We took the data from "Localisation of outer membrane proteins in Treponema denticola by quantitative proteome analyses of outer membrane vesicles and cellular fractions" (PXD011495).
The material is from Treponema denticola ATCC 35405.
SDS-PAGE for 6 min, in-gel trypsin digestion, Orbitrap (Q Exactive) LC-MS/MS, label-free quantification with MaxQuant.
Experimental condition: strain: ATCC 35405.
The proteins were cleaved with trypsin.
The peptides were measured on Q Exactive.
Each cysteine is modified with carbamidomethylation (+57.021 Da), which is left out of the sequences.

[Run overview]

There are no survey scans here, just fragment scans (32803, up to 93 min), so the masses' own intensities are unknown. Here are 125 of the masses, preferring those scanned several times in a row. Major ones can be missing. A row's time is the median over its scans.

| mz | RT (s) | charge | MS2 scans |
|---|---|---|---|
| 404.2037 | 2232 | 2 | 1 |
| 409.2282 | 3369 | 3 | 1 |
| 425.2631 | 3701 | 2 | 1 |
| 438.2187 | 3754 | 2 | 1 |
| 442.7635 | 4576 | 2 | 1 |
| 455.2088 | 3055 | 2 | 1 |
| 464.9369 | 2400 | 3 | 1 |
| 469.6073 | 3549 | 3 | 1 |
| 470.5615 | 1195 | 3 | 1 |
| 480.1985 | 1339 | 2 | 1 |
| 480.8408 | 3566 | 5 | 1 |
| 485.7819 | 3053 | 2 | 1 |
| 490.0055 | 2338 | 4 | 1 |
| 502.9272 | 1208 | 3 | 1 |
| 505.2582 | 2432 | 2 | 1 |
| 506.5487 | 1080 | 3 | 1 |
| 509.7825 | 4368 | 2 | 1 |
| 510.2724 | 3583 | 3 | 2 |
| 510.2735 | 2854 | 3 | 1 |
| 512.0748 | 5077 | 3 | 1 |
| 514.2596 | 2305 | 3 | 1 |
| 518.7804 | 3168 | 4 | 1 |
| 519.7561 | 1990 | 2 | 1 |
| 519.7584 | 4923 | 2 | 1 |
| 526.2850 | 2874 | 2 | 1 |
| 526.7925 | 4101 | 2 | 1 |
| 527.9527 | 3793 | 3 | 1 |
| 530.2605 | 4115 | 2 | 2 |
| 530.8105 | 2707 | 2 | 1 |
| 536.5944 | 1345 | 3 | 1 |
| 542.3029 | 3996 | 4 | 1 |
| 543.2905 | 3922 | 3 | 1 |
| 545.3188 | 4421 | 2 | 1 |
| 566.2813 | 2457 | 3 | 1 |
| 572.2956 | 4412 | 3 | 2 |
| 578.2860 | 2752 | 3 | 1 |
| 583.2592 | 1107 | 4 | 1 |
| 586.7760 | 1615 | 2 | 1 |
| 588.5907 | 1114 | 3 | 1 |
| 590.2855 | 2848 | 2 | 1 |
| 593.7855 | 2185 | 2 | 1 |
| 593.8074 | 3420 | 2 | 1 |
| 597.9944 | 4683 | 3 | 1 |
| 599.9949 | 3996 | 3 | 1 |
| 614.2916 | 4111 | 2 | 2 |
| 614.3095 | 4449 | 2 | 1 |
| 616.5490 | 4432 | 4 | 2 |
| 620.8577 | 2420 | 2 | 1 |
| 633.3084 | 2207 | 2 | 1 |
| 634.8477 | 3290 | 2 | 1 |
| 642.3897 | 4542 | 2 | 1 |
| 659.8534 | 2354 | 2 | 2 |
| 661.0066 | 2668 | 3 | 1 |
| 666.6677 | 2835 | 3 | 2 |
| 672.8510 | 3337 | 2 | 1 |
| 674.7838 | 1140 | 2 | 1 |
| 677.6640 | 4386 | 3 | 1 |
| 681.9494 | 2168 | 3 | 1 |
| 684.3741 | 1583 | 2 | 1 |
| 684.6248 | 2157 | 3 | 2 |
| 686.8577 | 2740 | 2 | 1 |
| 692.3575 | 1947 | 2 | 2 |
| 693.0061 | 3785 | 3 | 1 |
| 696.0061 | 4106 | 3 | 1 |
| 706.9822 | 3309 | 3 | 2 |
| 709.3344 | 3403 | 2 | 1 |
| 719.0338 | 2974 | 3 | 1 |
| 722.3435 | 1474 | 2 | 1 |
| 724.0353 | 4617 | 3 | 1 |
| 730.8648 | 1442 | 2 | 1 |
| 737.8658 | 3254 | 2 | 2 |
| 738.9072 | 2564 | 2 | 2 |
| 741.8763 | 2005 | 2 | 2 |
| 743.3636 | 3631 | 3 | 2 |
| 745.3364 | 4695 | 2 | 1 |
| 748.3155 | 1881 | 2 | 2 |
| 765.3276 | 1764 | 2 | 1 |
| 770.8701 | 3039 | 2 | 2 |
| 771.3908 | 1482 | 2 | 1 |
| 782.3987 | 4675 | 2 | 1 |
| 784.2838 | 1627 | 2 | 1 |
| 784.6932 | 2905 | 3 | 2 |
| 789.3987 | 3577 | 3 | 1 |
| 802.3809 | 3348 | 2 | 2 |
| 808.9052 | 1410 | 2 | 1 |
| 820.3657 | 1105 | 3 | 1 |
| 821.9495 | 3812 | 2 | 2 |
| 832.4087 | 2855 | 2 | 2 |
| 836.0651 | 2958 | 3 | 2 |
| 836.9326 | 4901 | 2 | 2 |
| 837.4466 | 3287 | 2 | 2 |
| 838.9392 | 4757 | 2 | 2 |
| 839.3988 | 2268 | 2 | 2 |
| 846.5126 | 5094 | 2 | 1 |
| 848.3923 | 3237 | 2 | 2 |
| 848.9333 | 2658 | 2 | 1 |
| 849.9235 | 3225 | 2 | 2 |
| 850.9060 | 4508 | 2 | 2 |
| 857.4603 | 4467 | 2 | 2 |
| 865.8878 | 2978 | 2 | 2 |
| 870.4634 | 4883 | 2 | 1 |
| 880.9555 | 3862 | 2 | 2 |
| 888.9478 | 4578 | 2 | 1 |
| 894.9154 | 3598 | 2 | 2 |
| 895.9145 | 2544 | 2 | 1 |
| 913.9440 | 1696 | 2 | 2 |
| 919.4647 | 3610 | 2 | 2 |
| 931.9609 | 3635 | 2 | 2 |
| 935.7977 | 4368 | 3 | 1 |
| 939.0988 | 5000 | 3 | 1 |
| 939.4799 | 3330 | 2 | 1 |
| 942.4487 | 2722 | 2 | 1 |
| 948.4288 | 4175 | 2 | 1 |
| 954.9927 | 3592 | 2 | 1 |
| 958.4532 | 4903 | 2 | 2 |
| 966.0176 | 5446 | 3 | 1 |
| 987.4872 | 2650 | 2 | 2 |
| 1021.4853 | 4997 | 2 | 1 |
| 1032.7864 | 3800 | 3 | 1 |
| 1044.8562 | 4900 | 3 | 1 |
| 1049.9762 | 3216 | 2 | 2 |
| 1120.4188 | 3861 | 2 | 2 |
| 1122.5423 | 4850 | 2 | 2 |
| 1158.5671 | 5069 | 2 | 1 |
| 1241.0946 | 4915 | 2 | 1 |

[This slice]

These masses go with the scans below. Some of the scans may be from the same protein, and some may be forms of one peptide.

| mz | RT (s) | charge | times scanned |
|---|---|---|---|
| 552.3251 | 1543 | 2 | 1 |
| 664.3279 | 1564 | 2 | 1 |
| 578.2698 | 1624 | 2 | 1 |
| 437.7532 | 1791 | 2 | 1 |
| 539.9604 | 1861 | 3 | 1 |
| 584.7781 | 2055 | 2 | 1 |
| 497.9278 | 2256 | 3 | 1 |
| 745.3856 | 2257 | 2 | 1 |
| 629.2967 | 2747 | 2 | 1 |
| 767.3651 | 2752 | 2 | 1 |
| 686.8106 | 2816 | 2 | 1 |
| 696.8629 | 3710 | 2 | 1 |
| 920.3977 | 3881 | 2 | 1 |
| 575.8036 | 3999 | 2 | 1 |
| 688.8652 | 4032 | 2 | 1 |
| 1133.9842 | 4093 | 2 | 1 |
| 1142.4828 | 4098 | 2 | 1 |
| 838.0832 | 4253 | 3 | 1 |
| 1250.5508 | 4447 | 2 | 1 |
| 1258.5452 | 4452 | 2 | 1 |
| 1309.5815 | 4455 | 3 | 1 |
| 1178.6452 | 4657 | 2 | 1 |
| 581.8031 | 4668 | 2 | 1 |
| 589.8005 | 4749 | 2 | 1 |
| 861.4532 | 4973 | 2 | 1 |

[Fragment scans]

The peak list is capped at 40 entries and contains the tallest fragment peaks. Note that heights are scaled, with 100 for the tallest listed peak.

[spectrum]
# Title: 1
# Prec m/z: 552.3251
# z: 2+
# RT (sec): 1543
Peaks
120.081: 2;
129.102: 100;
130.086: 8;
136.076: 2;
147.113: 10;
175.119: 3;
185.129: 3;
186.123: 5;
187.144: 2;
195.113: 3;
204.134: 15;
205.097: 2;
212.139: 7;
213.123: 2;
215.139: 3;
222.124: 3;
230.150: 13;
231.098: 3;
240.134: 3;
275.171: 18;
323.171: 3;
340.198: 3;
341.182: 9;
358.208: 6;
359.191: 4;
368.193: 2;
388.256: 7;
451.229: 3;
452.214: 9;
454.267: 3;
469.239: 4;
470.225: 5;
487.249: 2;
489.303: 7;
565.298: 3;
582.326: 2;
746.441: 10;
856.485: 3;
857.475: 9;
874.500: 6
Ion assignments: 147.113 y1 +K; 204.134 y2 +G; 275.171 y3 +A; 388.256 y4 +I; 489.303 y5 +T; 746.441 y8 +GSI; 874.500 y9 +Q; 230.150 b2 +TK; 358.208 b3 +Q; 129.102 y1-H2O; 130.086 y1-NH3; 186.123 y2-H2O; 856.485 y9-H2O; 857.475 y9-NH3; 212.139 b2-H2O; 213.123 b2-NH3; 340.198 b3-H2O; 341.182 b3-NH3; 185.129 internal IA; 187.144 internal IT-CO; 215.139 internal IT; 359.191 internal GSIT
Proposed peptides:
1. TKQGSITIAGK (0.99)
Protein: Galactose/glucose-binding lipoprotein (mglB, Q73KK1)

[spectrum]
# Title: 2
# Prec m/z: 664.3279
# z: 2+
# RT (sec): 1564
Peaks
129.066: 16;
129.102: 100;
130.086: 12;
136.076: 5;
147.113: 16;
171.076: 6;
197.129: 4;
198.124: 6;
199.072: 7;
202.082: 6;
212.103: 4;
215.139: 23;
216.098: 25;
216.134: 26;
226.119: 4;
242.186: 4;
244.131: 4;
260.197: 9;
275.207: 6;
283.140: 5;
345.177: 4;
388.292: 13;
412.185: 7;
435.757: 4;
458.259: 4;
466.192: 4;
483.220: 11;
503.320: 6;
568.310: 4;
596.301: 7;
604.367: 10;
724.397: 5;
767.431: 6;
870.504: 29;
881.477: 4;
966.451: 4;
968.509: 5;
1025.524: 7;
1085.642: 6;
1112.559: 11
Ion assignments: 147.113 y1 +K; 260.197 y2 +L; 388.292 y3 +K; 503.320 y4 +D; 604.367 y5 +T; 767.431 y6 +Y; 881.477 y7 +N; 968.509 y8 +S; 1025.524 y9 +G; 1112.559 y10 +S; 216.098 b2 +TN; 129.102 y1-H2O; 130.086 y1-NH3; 242.186 y2-H2O; 199.072 b2-NH3; 345.177 internal TDK; 458.259 internal TDKL; 466.192 internal SNYT; 136.076 imm. Y
Proposed peptides:
1. TNSGSNYTDKLK (0.99)
Protein: Galactose/glucose-binding lipoprotein (mglB, Q73KK1)

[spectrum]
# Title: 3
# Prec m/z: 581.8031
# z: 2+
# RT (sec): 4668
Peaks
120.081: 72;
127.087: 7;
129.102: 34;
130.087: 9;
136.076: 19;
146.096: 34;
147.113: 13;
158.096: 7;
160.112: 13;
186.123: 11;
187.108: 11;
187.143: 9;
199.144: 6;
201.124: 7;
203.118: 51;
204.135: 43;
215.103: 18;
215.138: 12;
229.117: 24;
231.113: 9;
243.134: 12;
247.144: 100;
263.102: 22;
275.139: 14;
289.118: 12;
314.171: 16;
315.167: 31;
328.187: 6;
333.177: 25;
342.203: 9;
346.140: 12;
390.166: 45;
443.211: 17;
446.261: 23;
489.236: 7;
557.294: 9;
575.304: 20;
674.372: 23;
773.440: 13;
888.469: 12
Ion assignments: 147.113 y1 +K; 204.135 y2 +G; 333.177 y3 +E; 446.261 y4 +L; 575.304 y5 +E; 674.372 y6 +V; 773.440 y7 +V; 888.469 y8 +D; 275.139 b2 +(+26.02)-TF; 390.166 b3 +D; 489.236 b4 +V; 129.102 y1-H2O; 130.087 y1-NH3; 186.123 y2-H2O; 187.108 y2-NH3; 315.167 y3-H2O; 557.294 y5-H2O; 247.144 a2; 199.144 internal VV; 201.124 internal VE-CO; 215.103 internal DV; 215.138 internal EL-CO; 229.117 internal VE; 243.134 internal EL; 263.102 internal FD; 314.171 internal DVV; 328.187 internal VVE; 342.203 internal VEL; 443.211 internal DVVE; 120.081 imm. F
Proposed peptides:
1. (+26.02)-TFDVVELEGK (0.90)
Protein: Galactose/glucose-binding lipoprotein (mglB, Q73KK1)

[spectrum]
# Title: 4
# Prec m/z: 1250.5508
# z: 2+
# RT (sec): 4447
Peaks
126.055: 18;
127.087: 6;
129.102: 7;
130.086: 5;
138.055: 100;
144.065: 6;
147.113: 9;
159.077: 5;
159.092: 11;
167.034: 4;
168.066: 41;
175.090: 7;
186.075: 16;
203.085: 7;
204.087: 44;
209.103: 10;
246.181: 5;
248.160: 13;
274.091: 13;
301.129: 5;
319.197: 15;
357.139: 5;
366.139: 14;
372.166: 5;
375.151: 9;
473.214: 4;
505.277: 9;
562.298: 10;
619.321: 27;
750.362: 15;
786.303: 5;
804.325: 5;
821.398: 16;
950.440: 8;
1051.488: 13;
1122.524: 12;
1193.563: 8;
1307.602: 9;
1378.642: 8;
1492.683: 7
Ion assignments: 147.113 y1 +K; 248.160 y2 +T; 319.197 y3 +A; 505.277 y4 +W; 562.298 y5 +G; 619.321 y6 +G; 750.362 y7 +M; 821.398 y8 +A; 950.440 y9 +E; 1051.488 y10 +T; 1122.524 y11 +A; 1193.563 y12 +A; 1307.602 y13 +N; 1378.642 y14 +A; 1492.683 y15 +N; 203.085 b2 +AM; 129.102 y1-H2O; 130.086 y1-NH3; 804.325 b9-H2O; 175.090 a2; 301.129 internal GGW; 372.166 internal WNA; 375.151 internal TGTD; 473.214 internal TWNA; 159.092 imm. W
Proposed peptides:
1. AMTGTDGSTWNANAATEAMGGWATK (0.99)
Protein: Galactose/glucose-binding lipoprotein (mglB, Q73KK1)

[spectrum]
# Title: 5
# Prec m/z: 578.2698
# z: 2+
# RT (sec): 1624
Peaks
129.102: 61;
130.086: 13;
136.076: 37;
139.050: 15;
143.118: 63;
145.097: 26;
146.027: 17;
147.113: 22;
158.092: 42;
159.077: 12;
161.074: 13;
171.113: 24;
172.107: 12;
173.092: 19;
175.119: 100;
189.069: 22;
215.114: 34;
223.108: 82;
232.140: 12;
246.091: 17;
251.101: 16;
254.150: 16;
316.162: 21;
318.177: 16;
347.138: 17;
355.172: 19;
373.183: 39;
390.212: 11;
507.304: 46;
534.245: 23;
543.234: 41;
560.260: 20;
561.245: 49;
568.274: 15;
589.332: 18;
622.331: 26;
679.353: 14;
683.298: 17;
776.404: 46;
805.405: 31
Ion assignments: 147.113 y1 +K; 318.177 y3 +GN; 568.274 y5 +SY; 683.298 y6 +D; 171.113 b2 +GI; 129.102 y1-H2O; 130.086 y1-NH3; 254.150 b3-H2O; 143.118 a2; 136.076 imm. Y
Proposed peptides:
1. GITAEDSYGNK with an M+1 precursor (0.85)
2. other (0.15)
Protein: Galactose/glucose-binding lipoprotein (mglB, Q73KK1)

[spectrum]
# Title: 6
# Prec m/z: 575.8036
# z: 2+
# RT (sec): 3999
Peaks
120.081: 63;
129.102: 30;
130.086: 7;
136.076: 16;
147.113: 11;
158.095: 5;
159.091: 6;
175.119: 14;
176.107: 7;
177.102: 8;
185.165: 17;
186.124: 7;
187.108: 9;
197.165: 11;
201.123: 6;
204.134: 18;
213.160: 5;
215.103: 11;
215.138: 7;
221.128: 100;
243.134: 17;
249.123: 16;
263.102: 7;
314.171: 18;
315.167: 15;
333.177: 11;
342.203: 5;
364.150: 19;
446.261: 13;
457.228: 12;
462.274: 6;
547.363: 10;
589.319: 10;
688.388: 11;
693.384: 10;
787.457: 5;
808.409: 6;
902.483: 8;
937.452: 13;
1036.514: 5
Against scan 3, the neutral mass is about 12.00 Da lighter. Recurring here: that scan's y1, y2, y3 and y4.
Ion assignments: 147.113 y1 +K; 204.134 y2 +G; 333.177 y3 +E; 446.261 y4 +L; 589.319 y5 +E(+14.02); 688.388 y6 +V; 787.457 y7 +V; 902.483 y8 +D; 249.123 b2 +TF; 364.150 b3 +D; 129.102 y1-H2O; 130.086 y1-NH3; 186.124 y2-H2O; 187.108 y2-NH3; 315.167 y3-H2O; 221.128 a2; 215.103 internal DV; 215.138 internal VE(+14.02)-CO; 243.134 internal VE(+14.02); 263.102 internal FD; 314.171 internal DVV; 342.203 internal VVE(+14.02); 457.228 internal DVVE(+14.02); 120.081 imm. F
Proposed peptides:
1. TFDVVE(+14.02)LEGK (0.90)
Protein: Galactose/glucose-binding lipoprotein (mglB, Q73KK1)

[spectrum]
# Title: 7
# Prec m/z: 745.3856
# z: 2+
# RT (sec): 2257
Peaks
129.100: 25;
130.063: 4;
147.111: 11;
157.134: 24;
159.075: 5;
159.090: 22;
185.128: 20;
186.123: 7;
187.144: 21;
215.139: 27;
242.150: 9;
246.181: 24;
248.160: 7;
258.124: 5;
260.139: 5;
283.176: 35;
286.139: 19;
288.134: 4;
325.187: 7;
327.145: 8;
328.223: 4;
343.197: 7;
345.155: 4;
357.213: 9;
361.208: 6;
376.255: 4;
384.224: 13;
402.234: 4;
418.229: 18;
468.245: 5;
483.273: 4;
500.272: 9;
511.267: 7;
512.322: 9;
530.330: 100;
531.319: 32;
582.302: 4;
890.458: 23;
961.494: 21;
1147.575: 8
Ion assignments: 147.111 y1 +K; 248.160 y2 +T; 376.255 y3 +K; 530.330 y5 +PG; 890.458 y9; 961.494 y10 +A; 1147.575 y11 +W; 185.128 b2 +AL; 242.150 b3 +G; 343.197 b4 +T; 512.322 y5-H2O; 325.187 b4-H2O; 511.267 b5-H2O; 582.302 b6-H2O; 157.134 a2; 159.075 internal GT; 186.123 internal GK; 258.124 internal WA; 260.139 internal TW-CO; 283.176 internal PGK; 288.134 internal TW; 327.145 internal GTW-H2O; 345.155 internal GTW; 384.224 internal PGKT; 159.090 imm. W
Proposed peptides:
1. ALGTWAGSTDPGKTK (0.99)
Protein: Galactose/glucose-binding lipoprotein (mglB, Q73KK1)

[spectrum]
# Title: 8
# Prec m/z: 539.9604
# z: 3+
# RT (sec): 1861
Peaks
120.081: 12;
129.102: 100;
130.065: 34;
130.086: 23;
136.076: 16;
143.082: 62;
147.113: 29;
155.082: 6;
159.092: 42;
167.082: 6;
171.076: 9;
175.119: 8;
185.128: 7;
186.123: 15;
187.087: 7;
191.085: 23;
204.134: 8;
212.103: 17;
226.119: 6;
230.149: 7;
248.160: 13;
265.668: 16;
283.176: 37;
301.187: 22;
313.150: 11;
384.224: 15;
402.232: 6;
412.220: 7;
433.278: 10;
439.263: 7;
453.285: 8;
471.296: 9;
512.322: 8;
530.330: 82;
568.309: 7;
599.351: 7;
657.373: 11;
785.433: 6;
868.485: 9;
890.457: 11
Against scan 7, this peptide measures about 128.10 Da heavier. Recurring here: scan 7's y1, y2, y5 and y9. Moved by the same mass: scan 7's b4 to 471.296 (b5 here).
Ion assignments: 147.113 y1 +K; 248.160 y2 +T; 433.278 y4 +GK; 530.330 y5 +P; 265.668 y5++; 890.457 y9; 471.296 b5; 657.373 b6 +W; 785.433 b8 +AG; 129.102 y1-H2O; 130.086 y1-NH3; 230.149 y2-H2O; 512.322 y5-H2O; 453.285 b5-H2O; 283.176 internal PGK; 384.224 internal PGKT; 159.092 imm. W
Proposed peptides:
1. KALGTWAGSTDPGKTK (0.99)
Protein: Galactose/glucose-binding lipoprotein (mglB, Q73KK1)

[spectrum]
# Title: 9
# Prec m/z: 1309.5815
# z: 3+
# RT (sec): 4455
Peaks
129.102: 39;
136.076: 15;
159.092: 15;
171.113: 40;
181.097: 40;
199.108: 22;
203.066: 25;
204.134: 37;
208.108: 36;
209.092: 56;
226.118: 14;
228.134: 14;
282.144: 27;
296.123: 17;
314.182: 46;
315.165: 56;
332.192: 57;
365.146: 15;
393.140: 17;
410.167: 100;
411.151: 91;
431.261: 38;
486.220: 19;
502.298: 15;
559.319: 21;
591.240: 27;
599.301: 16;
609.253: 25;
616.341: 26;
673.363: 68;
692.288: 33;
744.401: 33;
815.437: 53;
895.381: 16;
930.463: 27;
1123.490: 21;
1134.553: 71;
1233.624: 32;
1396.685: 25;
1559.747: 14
Ion assignments: 204.134 y2 +GK; 332.192 y3 +Q; 431.261 y4 +V; 502.298 y5 +A; 559.319 y6 +G; 616.341 y7 +G; 673.363 y8 +G; 744.401 y9 +A; 815.437 y10 +A; 930.463 y11 +D; 1134.553 y13 +GF; 1233.624 y14 +V; 1396.685 y15 +Y; 1559.747 y16 +Y; 226.118 b2 +QP; 129.102 y1-H2O; 314.182 y3-H2O; 315.165 y3-NH3; 208.108 b2-H2O; 209.092 b2-NH3; 296.123 b3-NH3; 410.167 b4-H2O; 411.151 b4-NH3; 609.253 b6-NH3; 895.381 b9-H2O; 1123.490 b11-H2O; 171.113 internal AV; 181.097 internal PT-H2O; 199.108 internal PT; 203.066 internal SD; 228.134 internal VQ; 486.220 internal PTTGE; 599.301 internal PTTGEI; 136.076 imm. Y; 159.092 imm. W
Proposed peptides:
1. QPSDPTTGEIDMTSM(+15.99)NWNDKTYYVGFDAAGGGAVQGK with an M+2 precursor (0.35)
2. QPSDPTTGEIDM(+15.99)TSMNWNDKTYYVGFDAAGGGAVQGK with an M+2 precursor (0.25)
3. QPSDPTTGEIDM(+15.99)TSMNWN(+0.98)DKTYYVGFDAAGGGAVQGK with an M+1 precursor (0.10)
4. QPSDPTTGEIDM(+15.99)TSMN(+0.98)WNDKTYYVGFDAAGGGAVQGK with an M+1 precursor (0.10)
5. other (0.20)
Protein: Galactose/glucose-binding lipoprotein (mglB, Q73KK1)

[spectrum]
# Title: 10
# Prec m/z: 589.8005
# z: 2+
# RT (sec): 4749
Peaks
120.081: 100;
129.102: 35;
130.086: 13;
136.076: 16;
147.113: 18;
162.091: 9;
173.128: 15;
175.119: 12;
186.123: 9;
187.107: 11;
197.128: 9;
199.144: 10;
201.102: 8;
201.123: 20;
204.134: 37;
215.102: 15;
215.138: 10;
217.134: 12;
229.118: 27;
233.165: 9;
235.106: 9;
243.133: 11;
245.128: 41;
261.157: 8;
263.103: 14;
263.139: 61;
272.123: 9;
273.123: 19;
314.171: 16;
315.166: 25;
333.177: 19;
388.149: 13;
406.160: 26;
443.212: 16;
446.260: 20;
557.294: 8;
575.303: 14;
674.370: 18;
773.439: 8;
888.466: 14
Relative to scan 3, the neutral mass is about 15.99 Da heavier. The peaks in common include scan 3's y1, y2, y3, y4, y5, y6, y7 and y8. Shifted by that mass: that scan's b3 to 406.160.
Ion assignments: 147.113 y1 +K; 204.134 y2 +G; 333.177 y3 +E; 446.260 y4 +L; 575.303 y5 +E; 674.370 y6 +V; 773.439 y7 +V; 888.466 y8 +D; 406.160 b3 +(+42.01)-TFD; 129.102 y1-H2O; 130.086 y1-NH3; 186.123 y2-H2O; 187.107 y2-NH3; 315.166 y3-H2O; 557.294 y5-H2O; 273.123 b2-H2O; 388.149 b3-H2O; 263.139 a2; 199.144 internal VV; 201.123 internal VE-CO; 215.102 internal DV; 215.138 internal EL-CO; 229.118 internal VE; 235.106 internal FD-CO; 243.133 internal EL; 263.103 internal FD; 314.171 internal DVV; 443.212 internal DVVE; 120.081 imm. F
Proposed peptides:
1. (+42.01)-TFDVVELEGK (0.90)
Protein: Galactose/glucose-binding lipoprotein (mglB, Q73KK1)

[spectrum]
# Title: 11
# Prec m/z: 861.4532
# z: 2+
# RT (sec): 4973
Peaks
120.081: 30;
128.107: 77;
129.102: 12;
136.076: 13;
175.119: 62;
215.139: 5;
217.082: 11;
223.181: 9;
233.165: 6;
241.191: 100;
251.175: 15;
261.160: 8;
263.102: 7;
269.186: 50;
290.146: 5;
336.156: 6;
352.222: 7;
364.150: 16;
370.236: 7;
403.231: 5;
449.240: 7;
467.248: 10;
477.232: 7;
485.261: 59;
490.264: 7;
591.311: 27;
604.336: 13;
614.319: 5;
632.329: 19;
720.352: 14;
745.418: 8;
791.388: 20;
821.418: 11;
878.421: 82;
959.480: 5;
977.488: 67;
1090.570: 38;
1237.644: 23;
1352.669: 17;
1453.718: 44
Ion assignments: 175.119 y1 +R; 290.146 y2 +D; 403.231 y3 +L; 490.264 y4 +S; 591.311 y5 +T; 720.352 y6 +E; 791.388 y7 +A; 878.421 y8 +S; 977.488 y9 +V; 1090.570 y10 +L; 1237.644 y11 +F; 1352.669 y12 +D; 1453.718 y13 +T; 269.186 b2 +(+42.01)-LI; 370.236 b3 +T; 485.261 b4 +D; 632.329 b5 +F; 745.418 b6 +L; 959.480 y9-H2O; 251.175 b2-H2O; 352.222 b3-H2O; 467.248 b4-H2O; 614.319 b5-H2O; 128.107 a1; 241.191 a2; 604.336 a5; 215.139 internal IT; 217.082 internal TD; 233.165 internal FL-CO; 261.160 internal FL; 263.102 internal DF; 364.150 internal TDF; 477.232 internal ITDF; 120.081 imm. F
Proposed peptides:
1. (+42.01)-LITDFLVSAETSLDR (0.75)
2. other (0.25)
Protein: Galactose/glucose-binding lipoprotein (mglB, Q73KK1), if the peptide is right

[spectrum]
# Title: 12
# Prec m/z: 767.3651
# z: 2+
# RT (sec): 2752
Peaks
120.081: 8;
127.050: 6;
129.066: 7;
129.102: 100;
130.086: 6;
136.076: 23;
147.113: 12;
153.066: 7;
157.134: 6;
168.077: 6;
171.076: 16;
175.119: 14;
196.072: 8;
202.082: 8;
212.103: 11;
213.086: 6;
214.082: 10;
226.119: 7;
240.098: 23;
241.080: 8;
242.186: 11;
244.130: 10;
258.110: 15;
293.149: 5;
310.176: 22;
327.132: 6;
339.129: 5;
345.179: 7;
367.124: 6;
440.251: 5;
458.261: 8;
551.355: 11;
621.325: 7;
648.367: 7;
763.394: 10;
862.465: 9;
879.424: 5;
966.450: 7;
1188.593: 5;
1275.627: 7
Ion assignments: 310.176 y2 +KY; 551.355 y4 +KL; 1188.593 y10; 1275.627 y11 +S; 293.149 y2-NH3; 648.367 y5-H2O; 136.076 imm. Y
Proposed peptides:
1. (+43.01)-TNSGSNYTDKLKY (0.40)
2. other (0.60)
Protein: Galactose/glucose-binding lipoprotein (mglB, Q73KK1), if the peptide is right

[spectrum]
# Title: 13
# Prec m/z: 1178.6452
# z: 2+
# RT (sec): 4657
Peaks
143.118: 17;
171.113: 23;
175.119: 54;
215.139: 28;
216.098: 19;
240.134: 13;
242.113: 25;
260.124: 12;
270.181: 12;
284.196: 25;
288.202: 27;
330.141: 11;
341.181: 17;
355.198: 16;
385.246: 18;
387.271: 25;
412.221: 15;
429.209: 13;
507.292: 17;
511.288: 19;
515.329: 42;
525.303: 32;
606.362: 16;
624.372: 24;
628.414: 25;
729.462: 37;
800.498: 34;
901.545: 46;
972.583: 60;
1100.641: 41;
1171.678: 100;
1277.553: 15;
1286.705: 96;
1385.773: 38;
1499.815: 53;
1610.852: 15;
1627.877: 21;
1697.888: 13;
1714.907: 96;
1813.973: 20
Ion assignments: 175.119 y1 +R; 288.202 y2 +L; 387.271 y3 +V; 515.329 y4 +Q; 628.414 y5 +L; 729.462 y6 +T; 800.498 y7 +A; 901.545 y8 +T; 972.583 y9 +A; 1100.641 y10 +Q; 1171.678 y11 +A; 1286.705 y12 +D; 1385.773 y13 +V; 1499.815 y14 +N; 1627.877 y15 +Q; 1714.907 y16 +S; 1813.973 y17 +V; 171.113 b2 +GL; 284.196 b3 +L; 385.246 b4 +T; 1610.852 y15-NH3; 1697.888 y16-NH3; 525.303 b6-H2O; 624.372 b7-H2O; 143.118 a2; 215.139 internal LT; 216.098 internal SQ; 242.113 internal TGT-H2O; 260.124 internal TGT; 330.141 internal SQN; 429.209 internal VSQN
Proposed peptides:
1. GLLTGTVSQNVDAQATATLQVLR (0.99)
Protein: Galactose/glucose-binding lipoprotein (mglB, Q73KK1)

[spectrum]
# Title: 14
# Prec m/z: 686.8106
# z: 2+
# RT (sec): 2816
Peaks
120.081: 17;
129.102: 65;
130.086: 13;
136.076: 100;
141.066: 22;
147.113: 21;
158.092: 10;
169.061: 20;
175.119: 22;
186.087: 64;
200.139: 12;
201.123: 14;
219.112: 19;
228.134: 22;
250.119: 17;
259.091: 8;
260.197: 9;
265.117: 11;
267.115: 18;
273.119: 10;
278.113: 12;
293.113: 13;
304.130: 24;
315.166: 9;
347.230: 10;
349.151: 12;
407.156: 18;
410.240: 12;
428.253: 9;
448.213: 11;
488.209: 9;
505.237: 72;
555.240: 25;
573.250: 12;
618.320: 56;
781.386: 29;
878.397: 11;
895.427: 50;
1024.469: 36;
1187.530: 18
Ion assignments: 448.213 y4; 505.237 y5 +G; 618.320 y6 +L; 781.386 y7 +Y; 895.427 y8 +N; 1024.469 y9 +E; 1187.530 y10 +Y; 186.087 b2 +AN; 349.151 b3 +Y; 273.119 y2-NH3; 488.209 y5-NH3; 878.397 y8-NH3; 169.061 b2-NH3; 158.092 a2; 228.134 internal LGG; 250.119 internal NY-CO; 265.117 internal YE-CO; 278.113 internal NY; 293.113 internal YE; 407.156 internal NYE; 136.076 imm. Y
Proposed peptides:
1. ANYENYLGGTRD (0.99)
Protein: Galactose/glucose-binding lipoprotein (mglB, Q73KK1)

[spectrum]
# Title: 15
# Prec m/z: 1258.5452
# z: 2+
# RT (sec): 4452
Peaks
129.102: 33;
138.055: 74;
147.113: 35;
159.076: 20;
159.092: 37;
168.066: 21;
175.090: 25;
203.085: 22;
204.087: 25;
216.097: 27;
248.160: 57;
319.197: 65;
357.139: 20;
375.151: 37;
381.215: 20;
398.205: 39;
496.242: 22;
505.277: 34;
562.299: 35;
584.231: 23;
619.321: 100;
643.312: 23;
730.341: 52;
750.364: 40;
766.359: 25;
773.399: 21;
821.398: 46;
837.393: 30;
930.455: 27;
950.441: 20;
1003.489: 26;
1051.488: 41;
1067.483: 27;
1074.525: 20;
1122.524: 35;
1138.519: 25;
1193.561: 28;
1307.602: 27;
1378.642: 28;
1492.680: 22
Compared with scan 4, this peptide measures about 15.99 Da heavier. Recurring here: that scan's y8, y9, y10, y11, y12, y13, y14 and y15.
Ion assignments: 147.113 y1 +K; 248.160 y2 +T; 319.197 y3 +A; 505.277 y4 +W; 562.299 y5 +G; 619.321 y6 +G; 750.364 y7 +M; 821.398 y8 +A; 950.441 y9 +E; 1051.488 y10 +T; 1122.524 y11 +A; 1193.561 y12 +A; 1307.602 y13 +N; 1378.642 y14 +A; 1492.680 y15 +N; 129.102 y1-H2O; 159.076 internal TG; 175.090 internal AM-CO; 203.085 internal AM; 375.151 internal TGTD; 159.092 imm. W
Proposed peptides:
1. AM(+15.99)TGTDGSTWNANAATEAMGGWATK (0.98)
Protein: Galactose/glucose-binding lipoprotein (mglB, Q73KK1)

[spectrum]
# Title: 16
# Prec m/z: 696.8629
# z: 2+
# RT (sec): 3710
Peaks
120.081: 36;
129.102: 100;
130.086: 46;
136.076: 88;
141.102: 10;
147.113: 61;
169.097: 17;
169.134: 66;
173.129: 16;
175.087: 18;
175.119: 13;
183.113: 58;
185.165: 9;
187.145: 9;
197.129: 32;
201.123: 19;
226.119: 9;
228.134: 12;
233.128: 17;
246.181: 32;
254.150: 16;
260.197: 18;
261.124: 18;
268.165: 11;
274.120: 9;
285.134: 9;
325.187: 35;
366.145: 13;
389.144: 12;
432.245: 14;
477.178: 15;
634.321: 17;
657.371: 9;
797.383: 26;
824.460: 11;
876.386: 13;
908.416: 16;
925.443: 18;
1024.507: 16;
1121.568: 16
Ion assignments: 147.113 y1 +K; 246.181 y2 +V; 432.245 y4 +AD; 634.321 y5 +W(+15.99); 797.383 y6 +Y; 925.443 y7 +Q; 1024.507 y8 +V; 1121.568 y9 +P; 201.123 b2 +IS; 129.102 y1-H2O; 130.086 y1-NH3; 908.416 y7-NH3; 183.113 b2-H2O; 254.150 b3-H2O; 173.129 a2; 141.102 internal AP-CO; 169.097 internal AP; 169.134 internal PV-CO; 197.129 internal PV; 228.134 internal VQ; 268.165 internal APV; 274.120 internal W(+15.99)A; 325.187 internal PVQ; 366.145 internal YW(+15.99); 389.144 internal W(+15.99)AD; 136.076 imm. Y
Proposed peptides:
1. ISAPVQYW(+15.99)ADVK (0.90)
Protein: Galactose/glucose-binding lipoprotein (mglB, Q73KK1)

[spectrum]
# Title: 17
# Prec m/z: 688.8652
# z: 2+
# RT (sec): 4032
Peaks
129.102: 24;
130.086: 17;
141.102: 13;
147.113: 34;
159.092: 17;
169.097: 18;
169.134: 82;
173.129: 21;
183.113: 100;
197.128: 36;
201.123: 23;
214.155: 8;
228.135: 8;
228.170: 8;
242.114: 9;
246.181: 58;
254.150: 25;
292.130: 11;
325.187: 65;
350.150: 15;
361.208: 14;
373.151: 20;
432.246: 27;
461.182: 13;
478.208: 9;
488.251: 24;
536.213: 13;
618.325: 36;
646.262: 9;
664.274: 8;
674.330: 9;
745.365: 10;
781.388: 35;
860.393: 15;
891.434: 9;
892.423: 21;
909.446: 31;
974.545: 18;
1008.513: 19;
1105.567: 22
Compared with scan 16, this peptide measures about 16.00 Da lighter. Shared peaks include that scan's b2, y1, y2 and y4. Moved by the same mass: that scan's y5 to 618.325, y6 to 781.388, y7 to 909.446, y8 to 1008.513, y9 to 1105.567.
Ion assignments: 147.113 y1 +K; 246.181 y2 +V; 361.208 y3 +D; 432.246 y4 +A; 618.325 y5 +W; 781.388 y6 +Y; 909.446 y7 +Q; 1008.513 y8 +V; 1105.567 y9 +P; 201.123 b2 +IS; 129.102 y1-H2O; 130.086 y1-NH3; 228.170 y2-H2O; 891.434 y7-H2O; 892.423 y7-NH3; 183.113 b2-H2O; 254.150 b3-H2O; 173.129 a2; 141.102 internal AP-CO; 169.097 internal AP; 169.134 internal PV-CO; 197.128 internal PV; 228.135 internal VQ; 292.130 internal QY; 325.187 internal PVQ; 350.150 internal YW; 373.151 internal WAD; 478.208 internal QYW; 488.251 internal PVQY; 536.213 internal YWAD; 674.330 internal PVQYW; 745.365 internal PVQYWA; 159.092 imm. W
Proposed peptides:
1. ISAPVQYWADVK (0.99)
Protein: Galactose/glucose-binding lipoprotein (mglB, Q73KK1)

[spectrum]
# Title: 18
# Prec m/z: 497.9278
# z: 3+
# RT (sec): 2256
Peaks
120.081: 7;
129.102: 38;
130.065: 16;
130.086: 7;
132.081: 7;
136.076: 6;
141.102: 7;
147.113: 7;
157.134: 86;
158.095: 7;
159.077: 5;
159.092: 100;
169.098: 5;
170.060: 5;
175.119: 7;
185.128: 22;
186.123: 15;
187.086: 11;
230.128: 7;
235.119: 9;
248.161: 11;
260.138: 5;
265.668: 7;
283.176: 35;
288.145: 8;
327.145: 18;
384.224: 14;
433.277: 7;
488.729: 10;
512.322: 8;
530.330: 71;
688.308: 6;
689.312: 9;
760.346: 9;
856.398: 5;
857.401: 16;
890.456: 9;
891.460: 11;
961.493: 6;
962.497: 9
Ion assignments: 147.113 y1 +K; 248.161 y2 +T; 433.277 y4 +GK; 530.330 y5 +P; 265.668 y5++; 890.456 y9; 961.493 y10 +A; 185.128 b2 +AL; 129.102 y1-H2O; 130.086 y1-NH3; 512.322 y5-H2O; 157.134 a2; 159.077 internal GT; 186.123 internal GK; 283.176 internal PGK; 384.224 internal PGKT; 159.092 imm. W; 891.460 y9 13C; 962.497 y10 13C
Proposed peptides:
1. ALGTWAGSTDPGKTK with an M+2 precursor (0.99)
Protein: Galactose/glucose-binding lipoprotein (mglB, Q73KK1)

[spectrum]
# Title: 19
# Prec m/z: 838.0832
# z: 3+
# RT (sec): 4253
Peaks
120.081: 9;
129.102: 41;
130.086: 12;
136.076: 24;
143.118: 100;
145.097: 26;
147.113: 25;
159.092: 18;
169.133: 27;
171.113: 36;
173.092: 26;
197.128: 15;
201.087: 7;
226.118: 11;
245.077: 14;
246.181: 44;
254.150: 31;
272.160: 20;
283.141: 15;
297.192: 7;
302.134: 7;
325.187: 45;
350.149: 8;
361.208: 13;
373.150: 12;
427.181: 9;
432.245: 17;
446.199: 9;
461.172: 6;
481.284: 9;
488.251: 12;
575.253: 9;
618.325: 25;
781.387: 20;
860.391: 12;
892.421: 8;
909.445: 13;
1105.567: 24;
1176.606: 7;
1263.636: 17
Compared with scan 17, the neutral mass is about 1135.51 Da heavier. Recurring here: scan 17's y1, y2, y3, y4, y5, y6, y7 and y9.
Ion assignments: 147.113 y1 +K; 246.181 y2 +V; 361.208 y3 +D; 432.245 y4 +A; 618.325 y5 +W; 781.387 y6 +Y; 909.445 y7 +Q; 1105.567 y9 +PV; 1176.606 y10 +A; 1263.636 y11 +S; 171.113 b2 +GI; 272.160 b3 +T; 129.102 y1-H2O; 130.086 y1-NH3; 892.421 y7-NH3; 254.150 b3-H2O; 325.187 b4-H2O; 143.118 a2; 145.097 internal TA-CO; 169.133 internal PV-CO; 173.092 internal TA; 197.128 internal PV; 201.087 internal AE; 245.077 internal ED; 302.134 internal TAE; 350.149 internal YW; 373.150 internal WAD; 488.251 internal PVQY; 136.076 imm. Y; 159.092 imm. W
Proposed peptides:
1. GITAEDSYGNKISAPVQYWADVK (0.99)
Protein: Galactose/glucose-binding lipoprotein (mglB, Q73KK1)

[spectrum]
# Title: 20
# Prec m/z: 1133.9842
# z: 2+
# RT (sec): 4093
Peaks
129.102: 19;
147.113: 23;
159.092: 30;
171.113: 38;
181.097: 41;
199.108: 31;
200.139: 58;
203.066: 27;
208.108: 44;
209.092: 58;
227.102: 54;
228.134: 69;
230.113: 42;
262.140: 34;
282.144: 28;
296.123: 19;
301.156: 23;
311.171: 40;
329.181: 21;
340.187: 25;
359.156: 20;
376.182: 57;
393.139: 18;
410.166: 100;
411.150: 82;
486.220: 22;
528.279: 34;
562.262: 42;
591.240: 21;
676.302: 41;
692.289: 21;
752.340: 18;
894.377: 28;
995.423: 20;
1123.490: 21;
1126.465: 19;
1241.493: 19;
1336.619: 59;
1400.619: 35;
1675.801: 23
Ion assignments: 147.113 y1 +K; 262.140 y2 +D; 376.182 y3 +N; 562.262 y4 +W; 676.302 y5 +N; 894.377 y7 +SM; 995.423 y8 +T; 1126.465 y9 +M; 1241.493 y10 +D; 129.102 y1-H2O; 359.156 y3-NH3; 208.108 b2-H2O; 209.092 b2-NH3; 296.123 b3-NH3; 410.166 b4-H2O; 411.150 b4-NH3; 1123.490 b11-H2O; 171.113 internal PT-CO; 181.097 internal PT-H2O; 199.108 internal PT; 203.066 internal SD; 486.220 internal PTTGE; 159.092 imm. W
Proposed peptides:
1. QPSDPTTGEIDMTSMNWNDK (0.90)
Protein: Galactose/glucose-binding lipoprotein (mglB, Q73KK1)

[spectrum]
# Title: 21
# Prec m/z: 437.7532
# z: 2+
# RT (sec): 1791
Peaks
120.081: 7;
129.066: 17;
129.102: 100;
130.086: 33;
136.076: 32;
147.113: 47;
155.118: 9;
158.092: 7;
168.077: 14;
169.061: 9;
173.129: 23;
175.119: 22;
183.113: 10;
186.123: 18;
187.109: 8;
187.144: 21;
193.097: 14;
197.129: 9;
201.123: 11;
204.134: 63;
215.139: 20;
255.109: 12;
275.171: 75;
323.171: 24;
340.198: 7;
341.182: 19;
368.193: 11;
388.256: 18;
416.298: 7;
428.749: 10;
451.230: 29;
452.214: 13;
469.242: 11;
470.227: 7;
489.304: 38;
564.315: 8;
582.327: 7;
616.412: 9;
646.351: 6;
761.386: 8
Relative to scan 1, this peptide measures about 229.14 Da lighter. Recurring here: scan 1's y1, y2, y3, y4 and y5.
Ion assignments: 147.113 y1 +K; 204.134 y2 +G; 275.171 y3 +A; 388.256 y4 +I; 489.304 y5 +T; 129.102 y1-H2O; 130.086 y1-NH3; 186.123 y2-H2O; 187.109 y2-NH3; 168.077 b2-H2O; 169.061 b2-NH3; 255.109 b3-H2O; 368.193 b4-H2O; 469.242 b5-H2O; 470.227 b5-NH3; 582.327 b6-H2O; 158.092 a2; 428.749 prec-H2O++; 129.066 internal AG; 173.129 internal SI-CO; 183.113 internal SI-H2O; 187.144 internal IT-CO; 197.129 internal IT-H2O; 201.123 internal SI; 215.139 internal IT
Proposed peptides:
1. QGSITIAGK (0.99)
Protein: Galactose/glucose-binding lipoprotein (mglB, Q73KK1)

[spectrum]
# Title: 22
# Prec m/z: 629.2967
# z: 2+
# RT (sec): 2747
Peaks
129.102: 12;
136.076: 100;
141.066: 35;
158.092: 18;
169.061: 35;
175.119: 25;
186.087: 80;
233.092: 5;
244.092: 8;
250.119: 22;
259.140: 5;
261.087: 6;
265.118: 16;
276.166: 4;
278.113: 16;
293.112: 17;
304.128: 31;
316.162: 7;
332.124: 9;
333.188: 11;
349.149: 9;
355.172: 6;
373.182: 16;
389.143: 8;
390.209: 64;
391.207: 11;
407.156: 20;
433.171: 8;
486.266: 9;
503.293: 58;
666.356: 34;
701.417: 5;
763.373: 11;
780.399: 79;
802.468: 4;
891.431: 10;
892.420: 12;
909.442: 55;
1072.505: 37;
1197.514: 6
Compared with scan 14, the neutral mass is about 115.03 Da lighter. The peaks in common include scan 14's b2 and b3. Moved by the same mass: that scan's y4 to 333.188 (y3 here), y5 to 390.209 (y4 here), y6 to 503.293 (y5 here), y7 to 666.356 (y6 here), y8 to 780.399 (y7 here).
Ion assignments: 175.119 y1 +R; 276.166 y2 +T; 333.188 y3 +G; 390.209 y4 +G; 503.293 y5 +L; 666.356 y6 +Y; 780.399 y7 +N; 909.442 y8 +E; 1072.505 y9 +Y; 186.087 b2 +AN; 349.149 b3 +Y; 259.140 y2-NH3; 316.162 y3-NH3; 373.182 y4-NH3; 486.266 y5-NH3; 763.373 y7-NH3; 891.431 y8-H2O; 892.420 y8-NH3; 169.061 b2-NH3; 332.124 b3-NH3; 158.092 a2; 244.092 internal EN; 250.119 internal NY-CO; 265.118 internal YE-CO; 278.113 internal NY; 293.112 internal YE; 389.143 internal NYE-H2O; 407.156 internal NYE; 136.076 imm. Y
Proposed peptides:
1. ANYENYLGGTR (0.99)
Protein: Galactose/glucose-binding lipoprotein (mglB, Q73KK1)

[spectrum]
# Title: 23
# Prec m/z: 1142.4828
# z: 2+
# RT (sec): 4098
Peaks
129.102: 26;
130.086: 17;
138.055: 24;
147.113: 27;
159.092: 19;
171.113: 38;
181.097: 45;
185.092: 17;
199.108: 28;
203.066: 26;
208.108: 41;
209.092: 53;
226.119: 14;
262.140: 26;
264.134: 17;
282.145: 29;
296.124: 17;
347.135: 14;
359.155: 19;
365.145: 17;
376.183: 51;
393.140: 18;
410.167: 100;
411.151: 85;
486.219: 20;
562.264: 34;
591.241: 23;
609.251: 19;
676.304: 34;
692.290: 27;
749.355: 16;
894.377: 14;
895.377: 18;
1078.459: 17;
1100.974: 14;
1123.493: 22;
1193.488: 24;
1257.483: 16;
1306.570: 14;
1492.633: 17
Ion assignments: 147.113 y1 +K; 262.140 y2 +D; 376.183 y3 +N; 562.264 y4 +W; 676.304 y5 +N; 894.377 y7 +SM; 1257.483 y10 +DM(+15.99)T; 226.119 b2 +QP; 129.102 y1-H2O; 130.086 y1-NH3; 359.155 y3-NH3; 1078.459 y9-CH4SO; 1193.488 y10-CH4SO; 1306.570 y11-CH4SO; 1492.633 y13-CH4SO; 208.108 b2-H2O; 209.092 b2-NH3; 296.124 b3-NH3; 410.167 b4-H2O; 411.151 b4-NH3; 609.251 b6-NH3; 895.377 b9-H2O; 1123.493 b11-H2O; 171.113 internal PT-CO; 181.097 internal PT-H2O; 185.092 internal PS; 199.108 internal PT; 203.066 internal SD; 486.219 internal PTTGE; 159.092 imm. W
Proposed peptides:
1. QPSDPTTGEIDM(+15.99)TSMNWNDK with an M+1 precursor (0.85)
2. other (0.15)
Protein: Galactose/glucose-binding lipoprotein (mglB, Q73KK1)

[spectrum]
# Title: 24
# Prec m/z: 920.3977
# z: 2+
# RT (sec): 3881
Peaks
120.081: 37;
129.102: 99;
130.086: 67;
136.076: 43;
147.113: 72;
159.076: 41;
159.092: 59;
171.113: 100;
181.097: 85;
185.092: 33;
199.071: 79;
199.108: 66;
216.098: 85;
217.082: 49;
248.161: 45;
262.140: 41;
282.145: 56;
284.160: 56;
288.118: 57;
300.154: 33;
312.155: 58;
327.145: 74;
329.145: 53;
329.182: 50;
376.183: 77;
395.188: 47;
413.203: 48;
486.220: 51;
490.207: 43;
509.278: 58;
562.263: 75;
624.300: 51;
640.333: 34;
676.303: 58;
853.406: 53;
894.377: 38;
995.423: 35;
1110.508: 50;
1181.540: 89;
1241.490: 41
Relative to scan 20, this peptide measures about 427.17 Da lighter. Recurring here: scan 20's y1, y2, y3, y4, y5, y7, y8 and y10.
Ion assignments: 147.113 y1 +K; 262.140 y2 +D; 376.183 y3 +N; 562.263 y4 +W; 676.303 y5 +N; 894.377 y7 +SM; 995.423 y8 +T; 1241.490 y10 +DM; 199.108 b2 +PT; 300.154 b3 +T; 486.220 b5 +GE; 129.102 y1-H2O; 130.086 y1-NH3; 181.097 b2-H2O; 282.145 b3-H2O; 171.113 a2; 159.076 internal TG; 288.118 internal TGE; 159.092 imm. W
Proposed peptides:
1. PTTGEIDMTSMNWNDK (0.99)
Protein: Galactose/glucose-binding lipoprotein (mglB, Q73KK1)

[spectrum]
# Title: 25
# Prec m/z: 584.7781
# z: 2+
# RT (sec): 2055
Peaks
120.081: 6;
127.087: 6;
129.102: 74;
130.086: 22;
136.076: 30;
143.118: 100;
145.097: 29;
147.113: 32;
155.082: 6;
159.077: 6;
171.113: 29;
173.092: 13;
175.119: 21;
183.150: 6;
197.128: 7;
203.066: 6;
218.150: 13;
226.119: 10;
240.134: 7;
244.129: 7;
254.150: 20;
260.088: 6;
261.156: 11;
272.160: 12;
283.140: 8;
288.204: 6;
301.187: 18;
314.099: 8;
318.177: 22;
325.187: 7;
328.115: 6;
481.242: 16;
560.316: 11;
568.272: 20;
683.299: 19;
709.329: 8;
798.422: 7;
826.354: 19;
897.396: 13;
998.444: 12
Relative to scan 19, this peptide measures about 1343.69 Da lighter. The peaks in common include that scan's b2, b3 and y1.
Ion assignments: 147.113 y1 +K; 261.156 y2 +N; 318.177 y3 +G; 481.242 y4 +Y; 568.272 y5 +S; 683.299 y6 +D; 826.354 y7 +E(+14.02); 897.396 y8 +A; 998.444 y9 +T; 171.113 b2 +GI; 272.160 b3 +T; 129.102 y1-H2O; 130.086 y1-NH3; 244.129 y2-NH3; 254.150 b3-H2O; 325.187 b4-H2O; 143.118 a2; 145.097 internal TA-CO; 155.082 internal TA-H2O; 173.092 internal TA; 203.066 internal DS; 136.076 imm. Y
Proposed peptides:
1. GITAE(+14.02)DSYGNK (0.90)
Protein: Galactose/glucose-binding lipoprotein (mglB, Q73KK1)

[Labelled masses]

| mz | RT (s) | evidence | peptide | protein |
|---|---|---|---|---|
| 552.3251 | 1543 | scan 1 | TKQGSITIAGK | mglB |
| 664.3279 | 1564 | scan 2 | TNSGSNYTDKLK | mglB |
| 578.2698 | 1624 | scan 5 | GITAEDSYGNK with an M+1 precursor | mglB |
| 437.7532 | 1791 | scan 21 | QGSITIAGK | mglB |
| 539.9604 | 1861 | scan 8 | KALGTWAGSTDPGKTK | mglB |
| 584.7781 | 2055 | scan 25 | GITAE(+14.02)DSYGNK | mglB |
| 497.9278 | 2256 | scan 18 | ALGTWAGSTDPGKTK with an M+2 precursor | mglB |
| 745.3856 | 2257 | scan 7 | ALGTWAGSTDPGKTK | mglB |
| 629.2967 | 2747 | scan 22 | ANYENYLGGTR | mglB |
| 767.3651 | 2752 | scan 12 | (+43.01)-TNSGSNYTDKLKY (only a guess) | mglB, if the peptide is right |
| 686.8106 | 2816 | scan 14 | ANYENYLGGTRD | mglB |
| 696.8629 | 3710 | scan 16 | ISAPVQYW(+15.99)ADVK | mglB |
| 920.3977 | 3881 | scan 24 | PTTGEIDMTSMNWNDK | mglB |
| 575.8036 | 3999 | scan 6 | TFDVVE(+14.02)LEGK | mglB |
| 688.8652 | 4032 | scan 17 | ISAPVQYWADVK | mglB |
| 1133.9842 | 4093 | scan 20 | QPSDPTTGEIDMTSMNWNDK | mglB |
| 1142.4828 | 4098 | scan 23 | QPSDPTTGEIDM(+15.99)TSMNWNDK with an M+1 precursor | mglB |
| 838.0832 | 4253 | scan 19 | GITAEDSYGNKISAPVQYWADVK | mglB |
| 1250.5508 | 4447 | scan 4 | AMTGTDGSTWNANAATEAMGGWATK | mglB |
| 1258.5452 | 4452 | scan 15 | AM(+15.99)TGTDGSTWNANAATEAMGGWATK | mglB |
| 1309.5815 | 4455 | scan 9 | QPSDPTTGEIDMTSM(+15.99)NWNDKTYYVGFDAAGGGAVQGK with an M+2 precursor (modification uncertain) | mglB |
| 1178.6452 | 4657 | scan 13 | GLLTGTVSQNVDAQATATLQVLR | mglB |
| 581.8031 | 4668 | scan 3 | (+26.02)-TFDVVELEGK | mglB |
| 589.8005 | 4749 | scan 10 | (+42.01)-TFDVVELEGK | mglB |
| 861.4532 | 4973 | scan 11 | (+42.01)-LITDFLVSAETSLDR (uncertain) | mglB, if the peptide is right |

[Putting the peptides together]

- Scans 1, 2, 3, 4, 5, 6, 7, 8, 9, 10, 13, 14, 15, 16, 17, 18, 19, 20, 21, 22, 23, 24 and 25: 16 peptides of Galactose/glucose-binding lipoprotein (mglB, Q73KK1). These scans cover residues 46-82, 126-185, 232-254, 269-291, 303-314 and 391-402 of its 403 residues. Scans 11 and 12 may belong here too.